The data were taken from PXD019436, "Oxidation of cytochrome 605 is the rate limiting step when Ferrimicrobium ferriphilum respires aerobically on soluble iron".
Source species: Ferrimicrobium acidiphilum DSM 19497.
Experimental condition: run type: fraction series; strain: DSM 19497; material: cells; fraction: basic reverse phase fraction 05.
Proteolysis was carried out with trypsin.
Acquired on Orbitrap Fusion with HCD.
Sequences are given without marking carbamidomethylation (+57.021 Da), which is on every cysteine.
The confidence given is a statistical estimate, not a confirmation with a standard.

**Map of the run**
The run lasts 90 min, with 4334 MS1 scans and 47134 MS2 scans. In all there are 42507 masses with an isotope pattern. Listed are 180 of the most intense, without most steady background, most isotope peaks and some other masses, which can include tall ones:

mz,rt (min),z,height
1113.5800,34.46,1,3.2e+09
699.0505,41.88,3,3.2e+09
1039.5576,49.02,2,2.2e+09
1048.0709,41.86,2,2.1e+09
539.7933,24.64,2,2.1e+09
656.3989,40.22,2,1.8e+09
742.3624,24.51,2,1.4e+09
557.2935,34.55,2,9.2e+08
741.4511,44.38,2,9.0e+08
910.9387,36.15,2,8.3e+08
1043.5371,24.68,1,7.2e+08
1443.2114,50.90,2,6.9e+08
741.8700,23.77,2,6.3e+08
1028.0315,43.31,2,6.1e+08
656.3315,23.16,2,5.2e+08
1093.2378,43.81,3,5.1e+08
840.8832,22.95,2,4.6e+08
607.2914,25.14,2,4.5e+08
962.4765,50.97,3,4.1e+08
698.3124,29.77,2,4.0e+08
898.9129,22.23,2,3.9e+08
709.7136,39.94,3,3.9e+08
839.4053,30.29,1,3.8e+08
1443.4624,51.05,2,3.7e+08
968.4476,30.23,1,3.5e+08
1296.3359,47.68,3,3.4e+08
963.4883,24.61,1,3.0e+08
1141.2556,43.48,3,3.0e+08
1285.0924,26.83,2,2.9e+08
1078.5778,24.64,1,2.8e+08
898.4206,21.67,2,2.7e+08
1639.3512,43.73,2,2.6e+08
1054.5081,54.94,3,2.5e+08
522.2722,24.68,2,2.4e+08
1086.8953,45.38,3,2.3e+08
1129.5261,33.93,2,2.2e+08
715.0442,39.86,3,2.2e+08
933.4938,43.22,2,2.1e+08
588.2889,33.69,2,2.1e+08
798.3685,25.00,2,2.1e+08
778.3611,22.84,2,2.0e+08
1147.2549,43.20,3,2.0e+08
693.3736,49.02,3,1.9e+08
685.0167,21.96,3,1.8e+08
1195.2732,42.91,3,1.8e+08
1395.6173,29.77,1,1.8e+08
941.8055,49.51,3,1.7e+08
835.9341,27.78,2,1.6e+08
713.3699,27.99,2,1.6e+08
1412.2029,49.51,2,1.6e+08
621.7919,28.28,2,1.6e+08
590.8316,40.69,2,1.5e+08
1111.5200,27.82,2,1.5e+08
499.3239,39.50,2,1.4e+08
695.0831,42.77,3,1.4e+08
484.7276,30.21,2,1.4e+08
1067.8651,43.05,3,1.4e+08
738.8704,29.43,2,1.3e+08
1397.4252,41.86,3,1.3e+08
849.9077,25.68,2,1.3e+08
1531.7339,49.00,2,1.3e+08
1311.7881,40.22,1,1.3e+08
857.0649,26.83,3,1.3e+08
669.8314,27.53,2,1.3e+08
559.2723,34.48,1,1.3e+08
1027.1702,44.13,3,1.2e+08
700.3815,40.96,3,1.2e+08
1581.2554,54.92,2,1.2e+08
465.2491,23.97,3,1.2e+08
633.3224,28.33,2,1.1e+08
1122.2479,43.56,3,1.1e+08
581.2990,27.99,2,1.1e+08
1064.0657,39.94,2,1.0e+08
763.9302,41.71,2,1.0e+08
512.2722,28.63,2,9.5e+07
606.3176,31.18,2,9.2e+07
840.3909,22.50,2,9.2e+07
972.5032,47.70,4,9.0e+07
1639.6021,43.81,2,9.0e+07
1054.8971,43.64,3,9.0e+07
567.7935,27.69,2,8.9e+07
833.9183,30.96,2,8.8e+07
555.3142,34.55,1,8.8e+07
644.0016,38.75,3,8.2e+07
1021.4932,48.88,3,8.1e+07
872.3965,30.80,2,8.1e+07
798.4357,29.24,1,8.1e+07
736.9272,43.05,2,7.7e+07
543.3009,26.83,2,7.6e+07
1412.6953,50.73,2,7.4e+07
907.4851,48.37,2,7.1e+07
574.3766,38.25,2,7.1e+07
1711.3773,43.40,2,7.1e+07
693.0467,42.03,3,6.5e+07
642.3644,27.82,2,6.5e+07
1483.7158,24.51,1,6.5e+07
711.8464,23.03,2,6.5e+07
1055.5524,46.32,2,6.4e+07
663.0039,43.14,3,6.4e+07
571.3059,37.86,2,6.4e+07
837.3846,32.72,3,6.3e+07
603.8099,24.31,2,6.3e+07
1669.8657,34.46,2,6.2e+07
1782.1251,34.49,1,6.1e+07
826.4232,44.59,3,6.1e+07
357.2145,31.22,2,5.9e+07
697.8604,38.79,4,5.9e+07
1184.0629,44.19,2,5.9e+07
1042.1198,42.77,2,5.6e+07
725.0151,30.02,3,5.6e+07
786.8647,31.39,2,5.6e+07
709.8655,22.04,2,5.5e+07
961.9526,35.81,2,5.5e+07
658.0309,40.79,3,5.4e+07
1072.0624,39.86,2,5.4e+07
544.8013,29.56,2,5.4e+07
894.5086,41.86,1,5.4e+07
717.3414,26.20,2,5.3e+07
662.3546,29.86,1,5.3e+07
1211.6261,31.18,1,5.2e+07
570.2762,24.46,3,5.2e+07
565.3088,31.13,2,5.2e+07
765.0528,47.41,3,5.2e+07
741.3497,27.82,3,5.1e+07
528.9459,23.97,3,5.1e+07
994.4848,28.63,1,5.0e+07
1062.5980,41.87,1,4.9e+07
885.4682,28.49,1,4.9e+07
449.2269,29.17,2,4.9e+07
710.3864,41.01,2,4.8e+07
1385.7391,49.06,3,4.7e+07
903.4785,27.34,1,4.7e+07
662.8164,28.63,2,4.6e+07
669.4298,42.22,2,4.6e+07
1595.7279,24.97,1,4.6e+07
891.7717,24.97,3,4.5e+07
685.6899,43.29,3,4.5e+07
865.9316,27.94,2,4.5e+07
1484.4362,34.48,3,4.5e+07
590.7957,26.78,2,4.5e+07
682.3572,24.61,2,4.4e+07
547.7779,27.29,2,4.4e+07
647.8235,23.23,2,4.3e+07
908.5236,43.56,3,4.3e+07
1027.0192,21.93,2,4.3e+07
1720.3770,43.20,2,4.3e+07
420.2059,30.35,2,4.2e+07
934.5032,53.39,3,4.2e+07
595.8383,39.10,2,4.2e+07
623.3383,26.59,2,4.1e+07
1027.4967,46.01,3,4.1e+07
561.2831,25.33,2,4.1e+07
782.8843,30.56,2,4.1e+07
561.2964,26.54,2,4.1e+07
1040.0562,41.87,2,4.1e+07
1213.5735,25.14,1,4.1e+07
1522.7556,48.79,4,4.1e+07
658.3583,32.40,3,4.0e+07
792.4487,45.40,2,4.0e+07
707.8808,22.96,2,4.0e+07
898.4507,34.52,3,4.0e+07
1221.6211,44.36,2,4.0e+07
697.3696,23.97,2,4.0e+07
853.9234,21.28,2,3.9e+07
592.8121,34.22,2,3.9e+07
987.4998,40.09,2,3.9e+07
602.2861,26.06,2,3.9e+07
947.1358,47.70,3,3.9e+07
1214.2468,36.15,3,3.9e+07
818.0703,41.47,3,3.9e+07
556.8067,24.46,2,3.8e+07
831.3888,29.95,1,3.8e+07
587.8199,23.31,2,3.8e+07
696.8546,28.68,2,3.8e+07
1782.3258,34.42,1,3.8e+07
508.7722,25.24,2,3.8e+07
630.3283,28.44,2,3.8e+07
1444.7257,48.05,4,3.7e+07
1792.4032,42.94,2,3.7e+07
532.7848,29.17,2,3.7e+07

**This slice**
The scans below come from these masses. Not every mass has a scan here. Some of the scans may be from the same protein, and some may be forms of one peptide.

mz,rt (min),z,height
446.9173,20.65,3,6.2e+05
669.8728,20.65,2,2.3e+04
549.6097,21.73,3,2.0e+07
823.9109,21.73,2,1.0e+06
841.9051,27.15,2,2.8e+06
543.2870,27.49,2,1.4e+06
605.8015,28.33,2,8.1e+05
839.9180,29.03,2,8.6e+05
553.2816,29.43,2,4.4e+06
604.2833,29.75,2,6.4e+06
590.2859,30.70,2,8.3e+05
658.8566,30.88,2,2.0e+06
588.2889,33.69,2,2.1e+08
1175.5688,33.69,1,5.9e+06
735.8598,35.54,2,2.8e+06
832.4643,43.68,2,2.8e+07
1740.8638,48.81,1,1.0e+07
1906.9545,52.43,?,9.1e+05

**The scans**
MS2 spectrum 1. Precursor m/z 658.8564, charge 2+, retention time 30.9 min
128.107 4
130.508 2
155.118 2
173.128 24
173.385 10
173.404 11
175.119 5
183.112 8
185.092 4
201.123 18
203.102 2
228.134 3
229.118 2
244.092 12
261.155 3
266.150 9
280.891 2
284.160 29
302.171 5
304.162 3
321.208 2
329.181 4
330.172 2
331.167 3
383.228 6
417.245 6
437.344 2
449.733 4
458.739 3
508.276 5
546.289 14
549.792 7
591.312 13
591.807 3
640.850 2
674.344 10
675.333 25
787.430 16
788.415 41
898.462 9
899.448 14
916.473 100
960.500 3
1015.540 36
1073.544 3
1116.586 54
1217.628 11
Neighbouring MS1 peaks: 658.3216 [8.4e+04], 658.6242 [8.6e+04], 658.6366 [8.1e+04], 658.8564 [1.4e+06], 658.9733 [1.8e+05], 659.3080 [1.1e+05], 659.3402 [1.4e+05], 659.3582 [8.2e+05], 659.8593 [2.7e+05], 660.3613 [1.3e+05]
Explained peaks: {"y(1) +R": 175.119, "y(2) +Q[+0.9840]": 304.162, "y(3) +L": 417.245, "y(4) +E": 546.289, "y(5) +Q[+0.9840]": 675.333, "y(6) +L": 788.415, "y(7) +Q": 916.473, "y(7)^2+": 458.739, "y(8) +V": 1015.540, "y(8)^2+": 508.276, "y(9) +T": 1116.586, "y(10) +T": 1217.628, "b(2) +VT": 201.123, "b(3) +T": 302.171, "y(7)-H2O": 898.462, "y(7)-NH3": 899.448, "y(7)-H2O^2+": 449.733, "y(9)-H2O^2+": 549.792, "b(2)-H2O": 183.112, "b(3)-H2O": 284.160, "b(4)-H2O": 383.228, "a(2)": 173.128, "int(TT-H2O)": 185.092, "int(TT)": 203.102, "int(VQ)": 228.134, "int(TVQ)": 329.181}
Putative peptide: VTTVQLQ[+0.9840]ELQ[+0.9840]R
Match probability: 0.95
Close rivals: -
Source protein: 50S ribosomal protein L25 (rplY, A0A0D8FUX0)

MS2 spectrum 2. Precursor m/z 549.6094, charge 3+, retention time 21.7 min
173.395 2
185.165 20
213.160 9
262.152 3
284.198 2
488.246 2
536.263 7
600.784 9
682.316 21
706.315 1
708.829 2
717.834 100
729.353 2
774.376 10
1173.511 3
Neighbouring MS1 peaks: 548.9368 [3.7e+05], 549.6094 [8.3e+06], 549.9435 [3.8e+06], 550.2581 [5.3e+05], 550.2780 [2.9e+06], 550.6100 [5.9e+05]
Explained peaks: {"y(2) +SR": 262.152, "y(4) +PE": 488.246, "y(7) +PGS": 729.353, "y(10)^2+ +GRE": 536.263, "y(11)^2+ +E": 600.784, "y(12)^2+ +Y": 682.316, "y(13)^2+ +A": 717.834, "y(14)^2+ +I": 774.376, "b(2) +VI": 213.160, "b(3) +A": 284.198, "y(13)-H2O^2+": 708.829, "a(2)": 185.165}
Putative peptide: VIAYEGREPGSPESR
Match probability: 0.99
Close rivals: -
Source protein: 50S ribosomal protein L25 (rplY, A0A0D8FUX0)

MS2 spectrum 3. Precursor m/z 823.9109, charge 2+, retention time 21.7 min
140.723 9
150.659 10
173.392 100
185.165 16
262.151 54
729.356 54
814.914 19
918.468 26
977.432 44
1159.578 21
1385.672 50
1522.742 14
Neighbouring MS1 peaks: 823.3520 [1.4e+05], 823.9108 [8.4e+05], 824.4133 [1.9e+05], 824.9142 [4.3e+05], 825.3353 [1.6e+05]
Explained peaks: {"y(2) +SR": 262.151, "y(7)": 729.356, "b(8)": 918.468, "b(11) +PGS": 1159.578, "b(13) +PE": 1385.672, "a(2)": 185.165, "precursor-H2O^2+": 814.914}
Putative peptide: VIAYEGREPGSPESR
Match probability: 0.60
Close rivals: -
Source protein: 50S ribosomal protein L25 (rplY, A0A0D8FUX0), if the peptide is right

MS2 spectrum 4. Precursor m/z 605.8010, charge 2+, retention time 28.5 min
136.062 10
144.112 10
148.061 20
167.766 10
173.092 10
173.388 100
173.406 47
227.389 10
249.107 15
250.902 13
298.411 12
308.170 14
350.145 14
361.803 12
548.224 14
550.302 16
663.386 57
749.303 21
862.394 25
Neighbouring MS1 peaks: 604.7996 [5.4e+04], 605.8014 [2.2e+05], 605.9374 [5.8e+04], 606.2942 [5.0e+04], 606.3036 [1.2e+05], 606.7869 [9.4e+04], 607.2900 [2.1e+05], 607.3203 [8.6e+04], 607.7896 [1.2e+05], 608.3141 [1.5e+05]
Explained peaks: {"y(1) +E": 148.061, "y(2) +T": 249.107, "y(5) +PSD": 548.224, "b(3) +VAH": 308.170, "b(5) +IE": 550.302, "b(6) +L": 663.386}
Putative peptide: VAHIELPSDTE
Match probability: 0.99
Close rivals: -
Source protein: cysteine-S-conjugate beta-lyase (patB, A0A0D8FX10)

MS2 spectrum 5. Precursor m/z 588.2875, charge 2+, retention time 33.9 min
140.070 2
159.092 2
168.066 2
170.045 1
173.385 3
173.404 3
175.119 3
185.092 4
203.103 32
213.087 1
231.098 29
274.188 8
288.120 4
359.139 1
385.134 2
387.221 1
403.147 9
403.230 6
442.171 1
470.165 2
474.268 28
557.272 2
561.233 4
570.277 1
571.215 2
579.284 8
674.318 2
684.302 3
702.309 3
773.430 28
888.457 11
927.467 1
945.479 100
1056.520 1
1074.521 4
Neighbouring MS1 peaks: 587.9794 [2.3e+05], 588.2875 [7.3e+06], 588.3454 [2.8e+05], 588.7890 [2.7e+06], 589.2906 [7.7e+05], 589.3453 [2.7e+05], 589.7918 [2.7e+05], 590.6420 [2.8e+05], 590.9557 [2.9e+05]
Explained peaks: {"y(1) +R": 175.119, "y(2) +V": 274.188, "y(3) +E": 403.230, "y(4) +A": 474.268, "y(6) +WL": 773.430, "y(6)^2+": 387.221, "y(7) +D": 888.457, "y(8) +G": 945.479, "y(9) +E": 1074.521, "b(2) +TE": 231.098, "b(3) +G": 288.120, "b(4) +D": 403.147, "b(6) +WL": 702.309, "y(8)-H2O": 927.467, "y(9)-H2O": 1056.520, "b(2)-H2O": 213.087, "b(4)-H2O": 385.134, "b(5)-H2O": 571.215, "b(6)-H2O": 684.302, "a(2)": 203.103, "a(6)": 674.318, "precursor-H2O^2+": 579.284, "imm W": 159.092}
Putative peptide: TEGDWLAEVR
Match probability: 0.99
Close rivals: -
Source protein: cysteine-S-conjugate beta-lyase (patB, A0A0D8FX10)

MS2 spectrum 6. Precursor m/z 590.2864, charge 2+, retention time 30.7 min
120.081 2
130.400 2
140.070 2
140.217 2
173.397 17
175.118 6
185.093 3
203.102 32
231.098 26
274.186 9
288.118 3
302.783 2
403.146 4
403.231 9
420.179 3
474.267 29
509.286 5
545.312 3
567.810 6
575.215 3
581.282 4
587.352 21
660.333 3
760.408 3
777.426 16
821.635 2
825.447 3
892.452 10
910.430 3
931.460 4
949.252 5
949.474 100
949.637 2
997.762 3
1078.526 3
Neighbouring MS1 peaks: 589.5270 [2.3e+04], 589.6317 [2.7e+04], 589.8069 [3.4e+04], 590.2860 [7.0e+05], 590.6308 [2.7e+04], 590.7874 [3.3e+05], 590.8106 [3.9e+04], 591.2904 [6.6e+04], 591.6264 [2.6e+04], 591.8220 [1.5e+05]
Relative to scan 5, this peptide measures about 4.00 Da heavier. The peaks in common include scan 5's b(2), b(3), b(4), y(1), y(2), y(3) and y(4). Moved by the same mass: scan 5's y(6) to 777.426, y(7) to 892.452, y(8) to 949.474, y(9) to 1078.526.
Explained peaks: {"y(1) +R": 175.118, "y(2) +V": 274.186, "y(3) +E": 403.231, "y(4) +A": 474.267, "y(5) +L": 587.352, "y(6) +W[+3.9949]": 777.426, "y(7) +D": 892.452, "y(8) +G": 949.474, "y(9) +E": 1078.526, "b(2) +TE": 231.098, "b(3) +G": 288.118, "b(4) +D": 403.146, "y(8)-H2O": 931.460, "b(5)-H2O": 575.215, "a(2)": 203.102, "precursor-H2O^2+": 581.282}
Putative peptide: TEGDW[+3.9949]LAEVR
Match probability: 0.90
Close rivals: -
Source protein: cysteine-S-conjugate beta-lyase (patB, A0A0D8FX10)

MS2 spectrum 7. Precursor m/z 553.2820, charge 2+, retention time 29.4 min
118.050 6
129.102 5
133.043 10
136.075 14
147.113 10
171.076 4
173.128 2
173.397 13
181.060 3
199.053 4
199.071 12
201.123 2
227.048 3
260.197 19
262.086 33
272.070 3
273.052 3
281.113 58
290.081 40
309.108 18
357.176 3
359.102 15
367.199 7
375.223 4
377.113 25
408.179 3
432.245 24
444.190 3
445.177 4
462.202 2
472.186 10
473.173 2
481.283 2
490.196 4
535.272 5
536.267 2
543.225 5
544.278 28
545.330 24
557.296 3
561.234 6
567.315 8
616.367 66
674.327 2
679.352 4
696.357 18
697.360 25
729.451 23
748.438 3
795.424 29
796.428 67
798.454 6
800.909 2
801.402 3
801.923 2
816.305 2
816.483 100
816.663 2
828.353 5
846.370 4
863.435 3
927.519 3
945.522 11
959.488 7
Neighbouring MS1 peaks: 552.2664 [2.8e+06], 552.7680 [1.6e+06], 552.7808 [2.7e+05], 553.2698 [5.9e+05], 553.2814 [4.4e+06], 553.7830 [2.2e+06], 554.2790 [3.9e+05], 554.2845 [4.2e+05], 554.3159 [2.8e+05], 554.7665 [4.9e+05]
Explained peaks: {"y(1) +K": 147.113, "y(2) +L": 260.197, "y(3) +D": 375.223, "y(4) +G": 432.245, "y(5) +I": 545.330, "y(6) +A": 616.367, "y(7) +I": 729.451, "y(8) +S": 816.483, "y(9) +E": 945.522, "b(2) +CE": 290.081, "b(3) +S": 377.113, "b(4) +I": 490.196, "b(5) +A": 561.234, "b(8) +IGD": 846.370, "y(1)-H2O": 129.102, "y(9)-H2O": 927.519, "b(2)-H2O": 272.070, "b(3)-H2O": 359.102, "b(4)-H2O": 472.186, "b(5)-H2O": 543.225, "b(8)-H2O": 828.353, "a(1)": 133.043, "a(2)": 262.086, "a(4)": 462.202, "precursor-H2O^2+": 544.278, "int(SI-CO)": 173.128, "int(SI)": 201.123, "int(AIGD)": 357.176}
Putative peptide: CESIAIGDLK
Match probability: 0.99
Close rivals: -
Source protein: D-arabitol-phosphate dehydrogenase (FEAC_14390, A0A0D8FX06)

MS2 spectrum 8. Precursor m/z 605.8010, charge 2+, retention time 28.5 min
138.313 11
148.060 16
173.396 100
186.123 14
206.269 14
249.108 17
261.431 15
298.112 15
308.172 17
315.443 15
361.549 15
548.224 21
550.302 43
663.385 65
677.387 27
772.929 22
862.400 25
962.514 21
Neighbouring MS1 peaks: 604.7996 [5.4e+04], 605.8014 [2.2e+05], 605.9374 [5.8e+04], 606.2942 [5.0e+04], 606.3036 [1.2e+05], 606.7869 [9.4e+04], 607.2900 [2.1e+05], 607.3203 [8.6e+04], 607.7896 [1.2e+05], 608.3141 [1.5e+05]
Same precursor as scan 4 and at about the same time. The peaks in common include scan 4's b(3), b(5), b(6), y(1), y(2) and y(5).
Explained peaks: {"y(1) +E": 148.060, "y(2) +T": 249.108, "y(5) +PSD": 548.224, "b(3) +VAH": 308.172, "b(5) +IE": 550.302, "b(6) +L": 663.385}
Putative peptide: VAHIELPSDTE
Match probability: 0.99
Close rivals: -
Source protein: cysteine-S-conjugate beta-lyase (patB, A0A0D8FX10)

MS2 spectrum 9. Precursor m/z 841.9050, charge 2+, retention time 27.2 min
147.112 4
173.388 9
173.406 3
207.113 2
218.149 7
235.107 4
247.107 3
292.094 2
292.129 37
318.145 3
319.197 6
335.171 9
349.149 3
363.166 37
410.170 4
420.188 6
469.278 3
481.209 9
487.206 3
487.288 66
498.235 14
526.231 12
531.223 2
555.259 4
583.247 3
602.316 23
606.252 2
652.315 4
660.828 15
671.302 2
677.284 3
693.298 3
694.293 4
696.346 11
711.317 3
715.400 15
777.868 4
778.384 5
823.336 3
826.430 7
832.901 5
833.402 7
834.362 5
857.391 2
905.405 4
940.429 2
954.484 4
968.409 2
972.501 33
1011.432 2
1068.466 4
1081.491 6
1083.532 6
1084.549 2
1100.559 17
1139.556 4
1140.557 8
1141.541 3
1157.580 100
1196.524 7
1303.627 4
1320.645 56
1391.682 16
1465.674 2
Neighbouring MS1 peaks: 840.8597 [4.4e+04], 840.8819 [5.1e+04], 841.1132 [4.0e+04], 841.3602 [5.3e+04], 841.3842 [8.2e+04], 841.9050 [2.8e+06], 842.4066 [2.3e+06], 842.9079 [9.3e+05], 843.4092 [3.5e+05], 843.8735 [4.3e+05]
Explained peaks: {"y(1) +K": 147.112, "y(2) +A": 218.149, "y(3) +T": 319.197, "y(5) +PA": 487.288, "y(6) +D": 602.316, "y(7) +L": 715.400, "y(9) +EQ": 972.501, "y(10) +Q": 1100.559, "y(11) +G": 1157.580, "y(12) +Y": 1320.645, "y(12)^2+": 660.828, "y(13) +A": 1391.682, "y(13)^2+": 696.346, "y(14)^2+ +Y": 777.868, "b(3) +GAY": 292.129, "b(4) +A": 363.166, "b(5) +Y": 526.231, "b(6) +G": 583.247, "b(7) +Q": 711.317, "b(9) +EQ": 968.409, "b(10) +L": 1081.491, "b(11) +D": 1196.524, "b(14) +PAT": 1465.674, "y(5)-H2O": 469.278, "y(8)-NH3": 826.430, "y(9)-H2O": 954.484, "y(10)-NH3": 1083.532, "y(11)-H2O": 1139.556, "y(11)-NH3": 1140.557, "y(12)-NH3": 1303.627, "y(12)-NH3^2+": 652.315, "b(7)-H2O": 693.298, "b(7)-NH3": 694.293, "b(8)-NH3": 823.336, "a(4)": 335.171, "a(5)": 498.235, "a(6)": 555.259, "precursor-H2O^2+": 832.901, "precursor-NH3^2+": 833.402, "int(AY-CO)": 207.113, "int(AY)": 235.107, "int(YGQ)": 349.149, "int(AYGQ)": 420.188}
Putative peptide: GAYAYGQEQLDPATAK
Match probability: 0.99
Close rivals: -
Source protein: D-arabitol-phosphate dehydrogenase (FEAC_14390, A0A0D8FX06)

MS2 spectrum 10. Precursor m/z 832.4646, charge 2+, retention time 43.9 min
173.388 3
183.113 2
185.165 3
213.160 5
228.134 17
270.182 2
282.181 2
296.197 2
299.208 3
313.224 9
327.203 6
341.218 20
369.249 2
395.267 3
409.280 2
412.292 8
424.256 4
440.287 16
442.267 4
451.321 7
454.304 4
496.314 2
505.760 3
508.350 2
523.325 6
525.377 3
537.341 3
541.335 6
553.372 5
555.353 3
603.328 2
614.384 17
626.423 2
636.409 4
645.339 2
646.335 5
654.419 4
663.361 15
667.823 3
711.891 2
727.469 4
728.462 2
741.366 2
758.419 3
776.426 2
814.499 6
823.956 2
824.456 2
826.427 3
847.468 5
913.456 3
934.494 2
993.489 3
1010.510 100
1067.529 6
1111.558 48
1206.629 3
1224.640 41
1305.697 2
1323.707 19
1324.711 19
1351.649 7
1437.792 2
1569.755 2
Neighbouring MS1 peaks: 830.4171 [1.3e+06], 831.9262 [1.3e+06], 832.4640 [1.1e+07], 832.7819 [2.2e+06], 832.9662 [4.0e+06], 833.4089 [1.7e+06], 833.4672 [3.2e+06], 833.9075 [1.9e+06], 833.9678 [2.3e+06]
Explained peaks: {"y(5)": 663.361, "y(6) +Y": 826.427, "y(7) +S": 913.456, "y(8) +P": 1010.510, "y(8)^2+": 505.760, "y(9) +T": 1111.558, "y(10) +L": 1224.640, "y(11) +V": 1323.707, "b(3) +AGV": 228.134, "b(4) +I": 341.218, "b(5) +V": 440.287, "b(6) +L": 553.372, "b(7) +T": 654.419, "y(5)-NH3": 646.335, "y(8)-NH3": 993.489, "y(10)-H2O": 1206.629, "y(11)-H2O": 1305.697, "b(7)-H2O": 636.409, "a(4)": 313.224, "a(5)": 412.292, "a(6)": 525.377, "a(7)": 626.423, "precursor-NH3^2+": 823.956, "int(VI-CO)": 185.165, "int(VI)": 213.160, "int(GVI)": 270.182, "int(GVIV)": 369.249, "precursor-NH3^2+ 13C": 824.456, "y(11) 13C": 1324.711}
Putative peptide: AGVIVLTPSYPPFFR
Match probability: 0.99
Close rivals: -
Source protein: cysteine-S-conjugate beta-lyase (patB, A0A0D8FX10)

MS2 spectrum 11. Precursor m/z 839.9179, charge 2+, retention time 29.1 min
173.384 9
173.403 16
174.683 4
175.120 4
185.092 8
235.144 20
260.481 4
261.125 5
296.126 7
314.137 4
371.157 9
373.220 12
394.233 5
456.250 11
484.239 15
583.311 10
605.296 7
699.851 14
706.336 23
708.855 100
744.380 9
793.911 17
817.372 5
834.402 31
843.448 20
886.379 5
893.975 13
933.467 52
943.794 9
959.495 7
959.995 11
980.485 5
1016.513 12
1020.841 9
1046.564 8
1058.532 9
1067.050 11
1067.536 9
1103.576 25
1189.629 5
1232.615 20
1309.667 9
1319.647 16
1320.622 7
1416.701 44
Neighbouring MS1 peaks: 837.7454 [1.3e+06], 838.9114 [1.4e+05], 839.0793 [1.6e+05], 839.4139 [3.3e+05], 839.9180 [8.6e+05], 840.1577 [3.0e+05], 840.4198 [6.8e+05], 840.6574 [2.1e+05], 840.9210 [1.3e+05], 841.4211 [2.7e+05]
Explained peaks: {"y(1) +R": 175.120, "y(5)": 605.296, "y(6) +T": 706.336, "y(7) +Q": 834.402, "y(8) +V": 933.467, "y(9) +I": 1046.564, "y(10) +G": 1103.576, "y(11) +Q[+0.9840]": 1232.615, "y(12) +S": 1319.647, "y(13) +P": 1416.701, "y(13)^2+": 708.855, "y(7)-NH3": 817.372, "y(13)-H2O^2+": 699.851, "a(2)": 235.144, "int(PS)": 185.092, "int(PSQ[+0.9840]-H2O)": 296.126, "int(PSQ[+0.9840])": 314.137, "int(PSQ[+0.9840]G)": 371.157, "int(PSQ[+0.9840]GI)": 484.239, "int(PSQ[+0.9840]GIV)": 583.311}
Putative peptide: YVPSQ[+0.9840]GIVQTEDSVR
Match probability: 0.99
Close rivals: -
Source protein: histidine kinase (arlS1, A0A0D8FXY9)

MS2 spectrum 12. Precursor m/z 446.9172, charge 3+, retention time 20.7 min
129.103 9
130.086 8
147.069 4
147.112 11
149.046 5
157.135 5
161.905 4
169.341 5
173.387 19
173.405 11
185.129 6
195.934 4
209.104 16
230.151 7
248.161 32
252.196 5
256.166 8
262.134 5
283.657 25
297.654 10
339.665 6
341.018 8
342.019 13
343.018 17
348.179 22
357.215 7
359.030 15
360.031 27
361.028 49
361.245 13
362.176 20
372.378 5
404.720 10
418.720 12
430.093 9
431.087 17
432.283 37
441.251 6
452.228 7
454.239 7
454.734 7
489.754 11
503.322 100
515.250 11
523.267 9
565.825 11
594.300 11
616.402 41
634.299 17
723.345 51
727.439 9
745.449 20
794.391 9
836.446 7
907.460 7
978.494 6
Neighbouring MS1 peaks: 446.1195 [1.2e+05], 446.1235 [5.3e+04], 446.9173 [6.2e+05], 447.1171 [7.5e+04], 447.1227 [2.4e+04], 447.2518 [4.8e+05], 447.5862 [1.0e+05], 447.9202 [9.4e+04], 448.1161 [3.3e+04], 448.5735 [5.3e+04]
Explained peaks: {"y(1) +K": 147.112, "y(2) +T": 248.161, "y(3) +I": 361.245, "y(4) +A": 432.283, "y(5) +A": 503.322, "y(6) +I": 616.402, "y(7) +E": 745.449, "y(11)^2+": 565.825, "b(2) +AH": 209.104, "b(4) +KD": 452.228, "b(5) +A": 523.267, "b(5)^2+": 262.134, "b(6) +A": 594.300, "b(6)^2+": 297.654, "b(7) +E": 723.345, "b(7)^2+": 362.176, "b(8)^2+ +I": 418.720, "b(9) +A": 907.460, "b(9)^2+": 454.239, "b(10) +A": 978.494, "b(10)^2+": 489.754, "y(1)-H2O": 129.103, "y(1)-NH3": 130.086, "y(2)-H2O": 230.151, "y(7)-H2O": 727.439, "int(IA-CO)": 157.135, "int(IA)": 185.129, "int(IAA)": 256.166, "int(AAIT)": 357.215}
Putative peptide: AHKDAAEIAAITK
Match probability: 0.99
Close rivals: -
Source protein: Aminopeptidase YpdF (ypdF, A0A0D8FS76)

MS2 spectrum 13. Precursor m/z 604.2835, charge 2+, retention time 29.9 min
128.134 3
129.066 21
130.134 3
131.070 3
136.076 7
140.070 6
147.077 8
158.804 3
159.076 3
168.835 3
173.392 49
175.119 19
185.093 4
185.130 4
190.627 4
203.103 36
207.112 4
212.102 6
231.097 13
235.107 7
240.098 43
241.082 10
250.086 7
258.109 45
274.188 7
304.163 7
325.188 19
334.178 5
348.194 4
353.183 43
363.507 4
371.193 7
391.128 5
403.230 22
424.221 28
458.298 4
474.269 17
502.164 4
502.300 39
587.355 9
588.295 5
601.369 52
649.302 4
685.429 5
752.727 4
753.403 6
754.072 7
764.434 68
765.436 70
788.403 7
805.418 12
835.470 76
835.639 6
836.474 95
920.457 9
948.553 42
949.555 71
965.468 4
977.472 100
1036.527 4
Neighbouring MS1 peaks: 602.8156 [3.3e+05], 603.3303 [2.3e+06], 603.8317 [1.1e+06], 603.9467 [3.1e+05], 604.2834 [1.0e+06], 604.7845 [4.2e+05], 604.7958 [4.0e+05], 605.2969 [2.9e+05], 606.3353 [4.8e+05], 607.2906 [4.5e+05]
Relative to scan 5, the neutral mass is about 31.99 Da heavier. Recurring here: scan 5's b(2), y(1), y(2), y(3) and y(4). Moved by the same mass: scan 5's y(6) to 805.418, y(7) to 920.457, y(8) to 977.472.
Explained peaks: {"y(1) +R": 175.119, "y(2) +V": 274.188, "y(3) +E": 403.230, "y(4) +A": 474.269, "y(5) +L": 587.355, "y(6) +W[+31.9898]": 805.418, "y(7) +D": 920.457, "y(8) +G": 977.472, "b(2) +TE": 231.097, "y(6)-NH3": 788.403, "a(2)": 203.103, "int(GDW[+31.9898])": 391.128}
Putative peptide: TEGDW[+31.9898]LAEVR
Match probability: 0.90
Close rivals: -
Source protein: cysteine-S-conjugate beta-lyase (patB, A0A0D8FX10)

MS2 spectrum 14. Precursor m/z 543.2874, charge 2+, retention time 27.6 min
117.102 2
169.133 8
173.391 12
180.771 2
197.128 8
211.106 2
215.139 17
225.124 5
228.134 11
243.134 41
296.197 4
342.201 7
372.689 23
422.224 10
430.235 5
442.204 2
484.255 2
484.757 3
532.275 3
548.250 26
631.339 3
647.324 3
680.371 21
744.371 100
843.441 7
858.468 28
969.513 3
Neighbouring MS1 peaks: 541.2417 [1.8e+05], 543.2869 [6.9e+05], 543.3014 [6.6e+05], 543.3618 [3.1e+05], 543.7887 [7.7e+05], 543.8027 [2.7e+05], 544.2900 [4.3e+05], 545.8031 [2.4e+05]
Explained peaks: {"y(4)": 548.250, "y(5) +V": 647.324, "y(6) +P": 744.371, "y(6)^2+": 372.689, "y(7) +V": 843.441, "y(7)^2+": 422.224, "b(2) +EL": 243.134, "b(3) +V": 342.201, "y(4)-CH4SO": 484.255, "y(6)-CH4SO": 680.371, "b(2)-H2O": 225.124, "a(2)": 215.139, "int(VP-CO)": 169.133, "int(VP)": 197.128, "int(VPV)": 296.197}
Putative peptide: ELVPVPM[+15.9949]Q[+0.9840]R
Match probability: 0.95
Close rivals: -
Source protein: cysteine-S-conjugate beta-lyase (patB, A0A0D8FX10)

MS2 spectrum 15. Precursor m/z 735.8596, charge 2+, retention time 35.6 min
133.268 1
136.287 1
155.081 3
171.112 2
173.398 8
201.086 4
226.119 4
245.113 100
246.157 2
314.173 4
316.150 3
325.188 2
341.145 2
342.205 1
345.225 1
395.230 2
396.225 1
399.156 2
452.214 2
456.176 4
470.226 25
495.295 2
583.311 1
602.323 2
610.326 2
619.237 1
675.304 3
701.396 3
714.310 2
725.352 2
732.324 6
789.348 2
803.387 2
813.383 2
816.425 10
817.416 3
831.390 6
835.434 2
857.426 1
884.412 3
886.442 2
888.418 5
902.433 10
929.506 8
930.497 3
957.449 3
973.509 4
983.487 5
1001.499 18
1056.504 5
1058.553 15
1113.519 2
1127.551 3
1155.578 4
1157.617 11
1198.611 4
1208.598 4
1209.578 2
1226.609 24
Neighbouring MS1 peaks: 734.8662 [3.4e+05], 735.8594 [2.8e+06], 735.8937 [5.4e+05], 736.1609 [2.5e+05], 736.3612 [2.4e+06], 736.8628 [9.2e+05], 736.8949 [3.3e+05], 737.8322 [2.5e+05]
Explained peaks: {"y(2) +PE": 245.113, "y(3) +A": 316.150, "y(5) +PG": 470.226, "y(6) +L": 583.311, "b(2) +VA": 171.112, "b(7)": 610.326, "b(8) +D": 725.352, "b(9) +Y": 888.418, "b(10) +L": 1001.499, "b(12) +PG": 1155.578, "b(13) +A": 1226.609, "y(5)-H2O": 452.214, "b(10)-H2O": 983.487, "b(13)-H2O": 1208.598, "a(10)": 973.509, "a(13)": 1198.611, "int(GP)": 155.081, "int(PGA)": 226.119, "int(AVGP)": 325.188, "int(GPGE)": 341.145, "int(PGED)": 399.156, "int(PGEDYL)": 675.304}
Putative peptide: VAVGPGEDYLPGAPE
Match probability: 0.99
Close rivals: -
Source protein: cysteine-S-conjugate beta-lyase (patB, A0A0D8FX10)

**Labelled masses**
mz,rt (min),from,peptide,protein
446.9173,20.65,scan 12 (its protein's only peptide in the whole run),AHKDAAEIAAITK,ypdF (rests on one peptide)
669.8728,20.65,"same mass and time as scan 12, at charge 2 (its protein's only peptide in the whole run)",AHKDAAEIAAITK,ypdF (rests on one peptide)
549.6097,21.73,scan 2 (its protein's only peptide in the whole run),VIAYEGREPGSPESR,rplY (rests on one peptide)
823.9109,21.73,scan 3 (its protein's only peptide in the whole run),VIAYEGREPGSPESR (uncertain),"rplY, if the peptide is right (rests on one peptide)"
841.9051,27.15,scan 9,GAYAYGQEQLDPATAK,D-arabitol-phosphate dehydrogenase (A0A0D8FX06)
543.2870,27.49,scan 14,ELVPVPM[+15.9949]Q[+0.9840]R,patB
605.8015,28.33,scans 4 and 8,VAHIELPSDTE,patB
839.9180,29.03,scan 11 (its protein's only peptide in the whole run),YVPSQ[+0.9840]GIVQTEDSVR,arlS1 (rests on one peptide)
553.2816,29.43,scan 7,CESIAIGDLK,D-arabitol-phosphate dehydrogenase (A0A0D8FX06)
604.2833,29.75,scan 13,TEGDW[+31.9898]LAEVR,patB
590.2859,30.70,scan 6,TEGDW[+3.9949]LAEVR,patB
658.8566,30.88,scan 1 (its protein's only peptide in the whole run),VTTVQLQ[+0.9840]ELQ[+0.9840]R,rplY (rests on one peptide)
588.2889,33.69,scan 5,TEGDWLAEVR,patB
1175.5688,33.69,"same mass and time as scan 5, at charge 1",TEGDWLAEVR,patB
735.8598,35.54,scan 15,VAVGPGEDYLPGAPE,patB
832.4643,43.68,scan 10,AGVIVLTPSYPPFFR,patB
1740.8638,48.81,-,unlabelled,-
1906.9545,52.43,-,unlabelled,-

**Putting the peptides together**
- Scans 1 and 2: 2 peptides of 50S ribosomal protein L25 (rplY, A0A0D8FUX0). These scans cover residues 4-18 and 69-79 of its 174 residues. Scan 3 may belong here too.
- Scans 4, 5, 6, 8, 10, 13, 14 and 15: 5 peptides of cysteine-S-conjugate beta-lyase (patB, A0A0D8FX10). These scans cover residues 112-126, 134-142, 245-255, 285-294 and 348-362 of its 389 residues.
- Scans 7 and 9: 2 peptides of D-arabitol-phosphate dehydrogenase (FEAC_14390, A0A0D8FX06). These scans cover residues 127-136 and 321-336 of its 406 residues.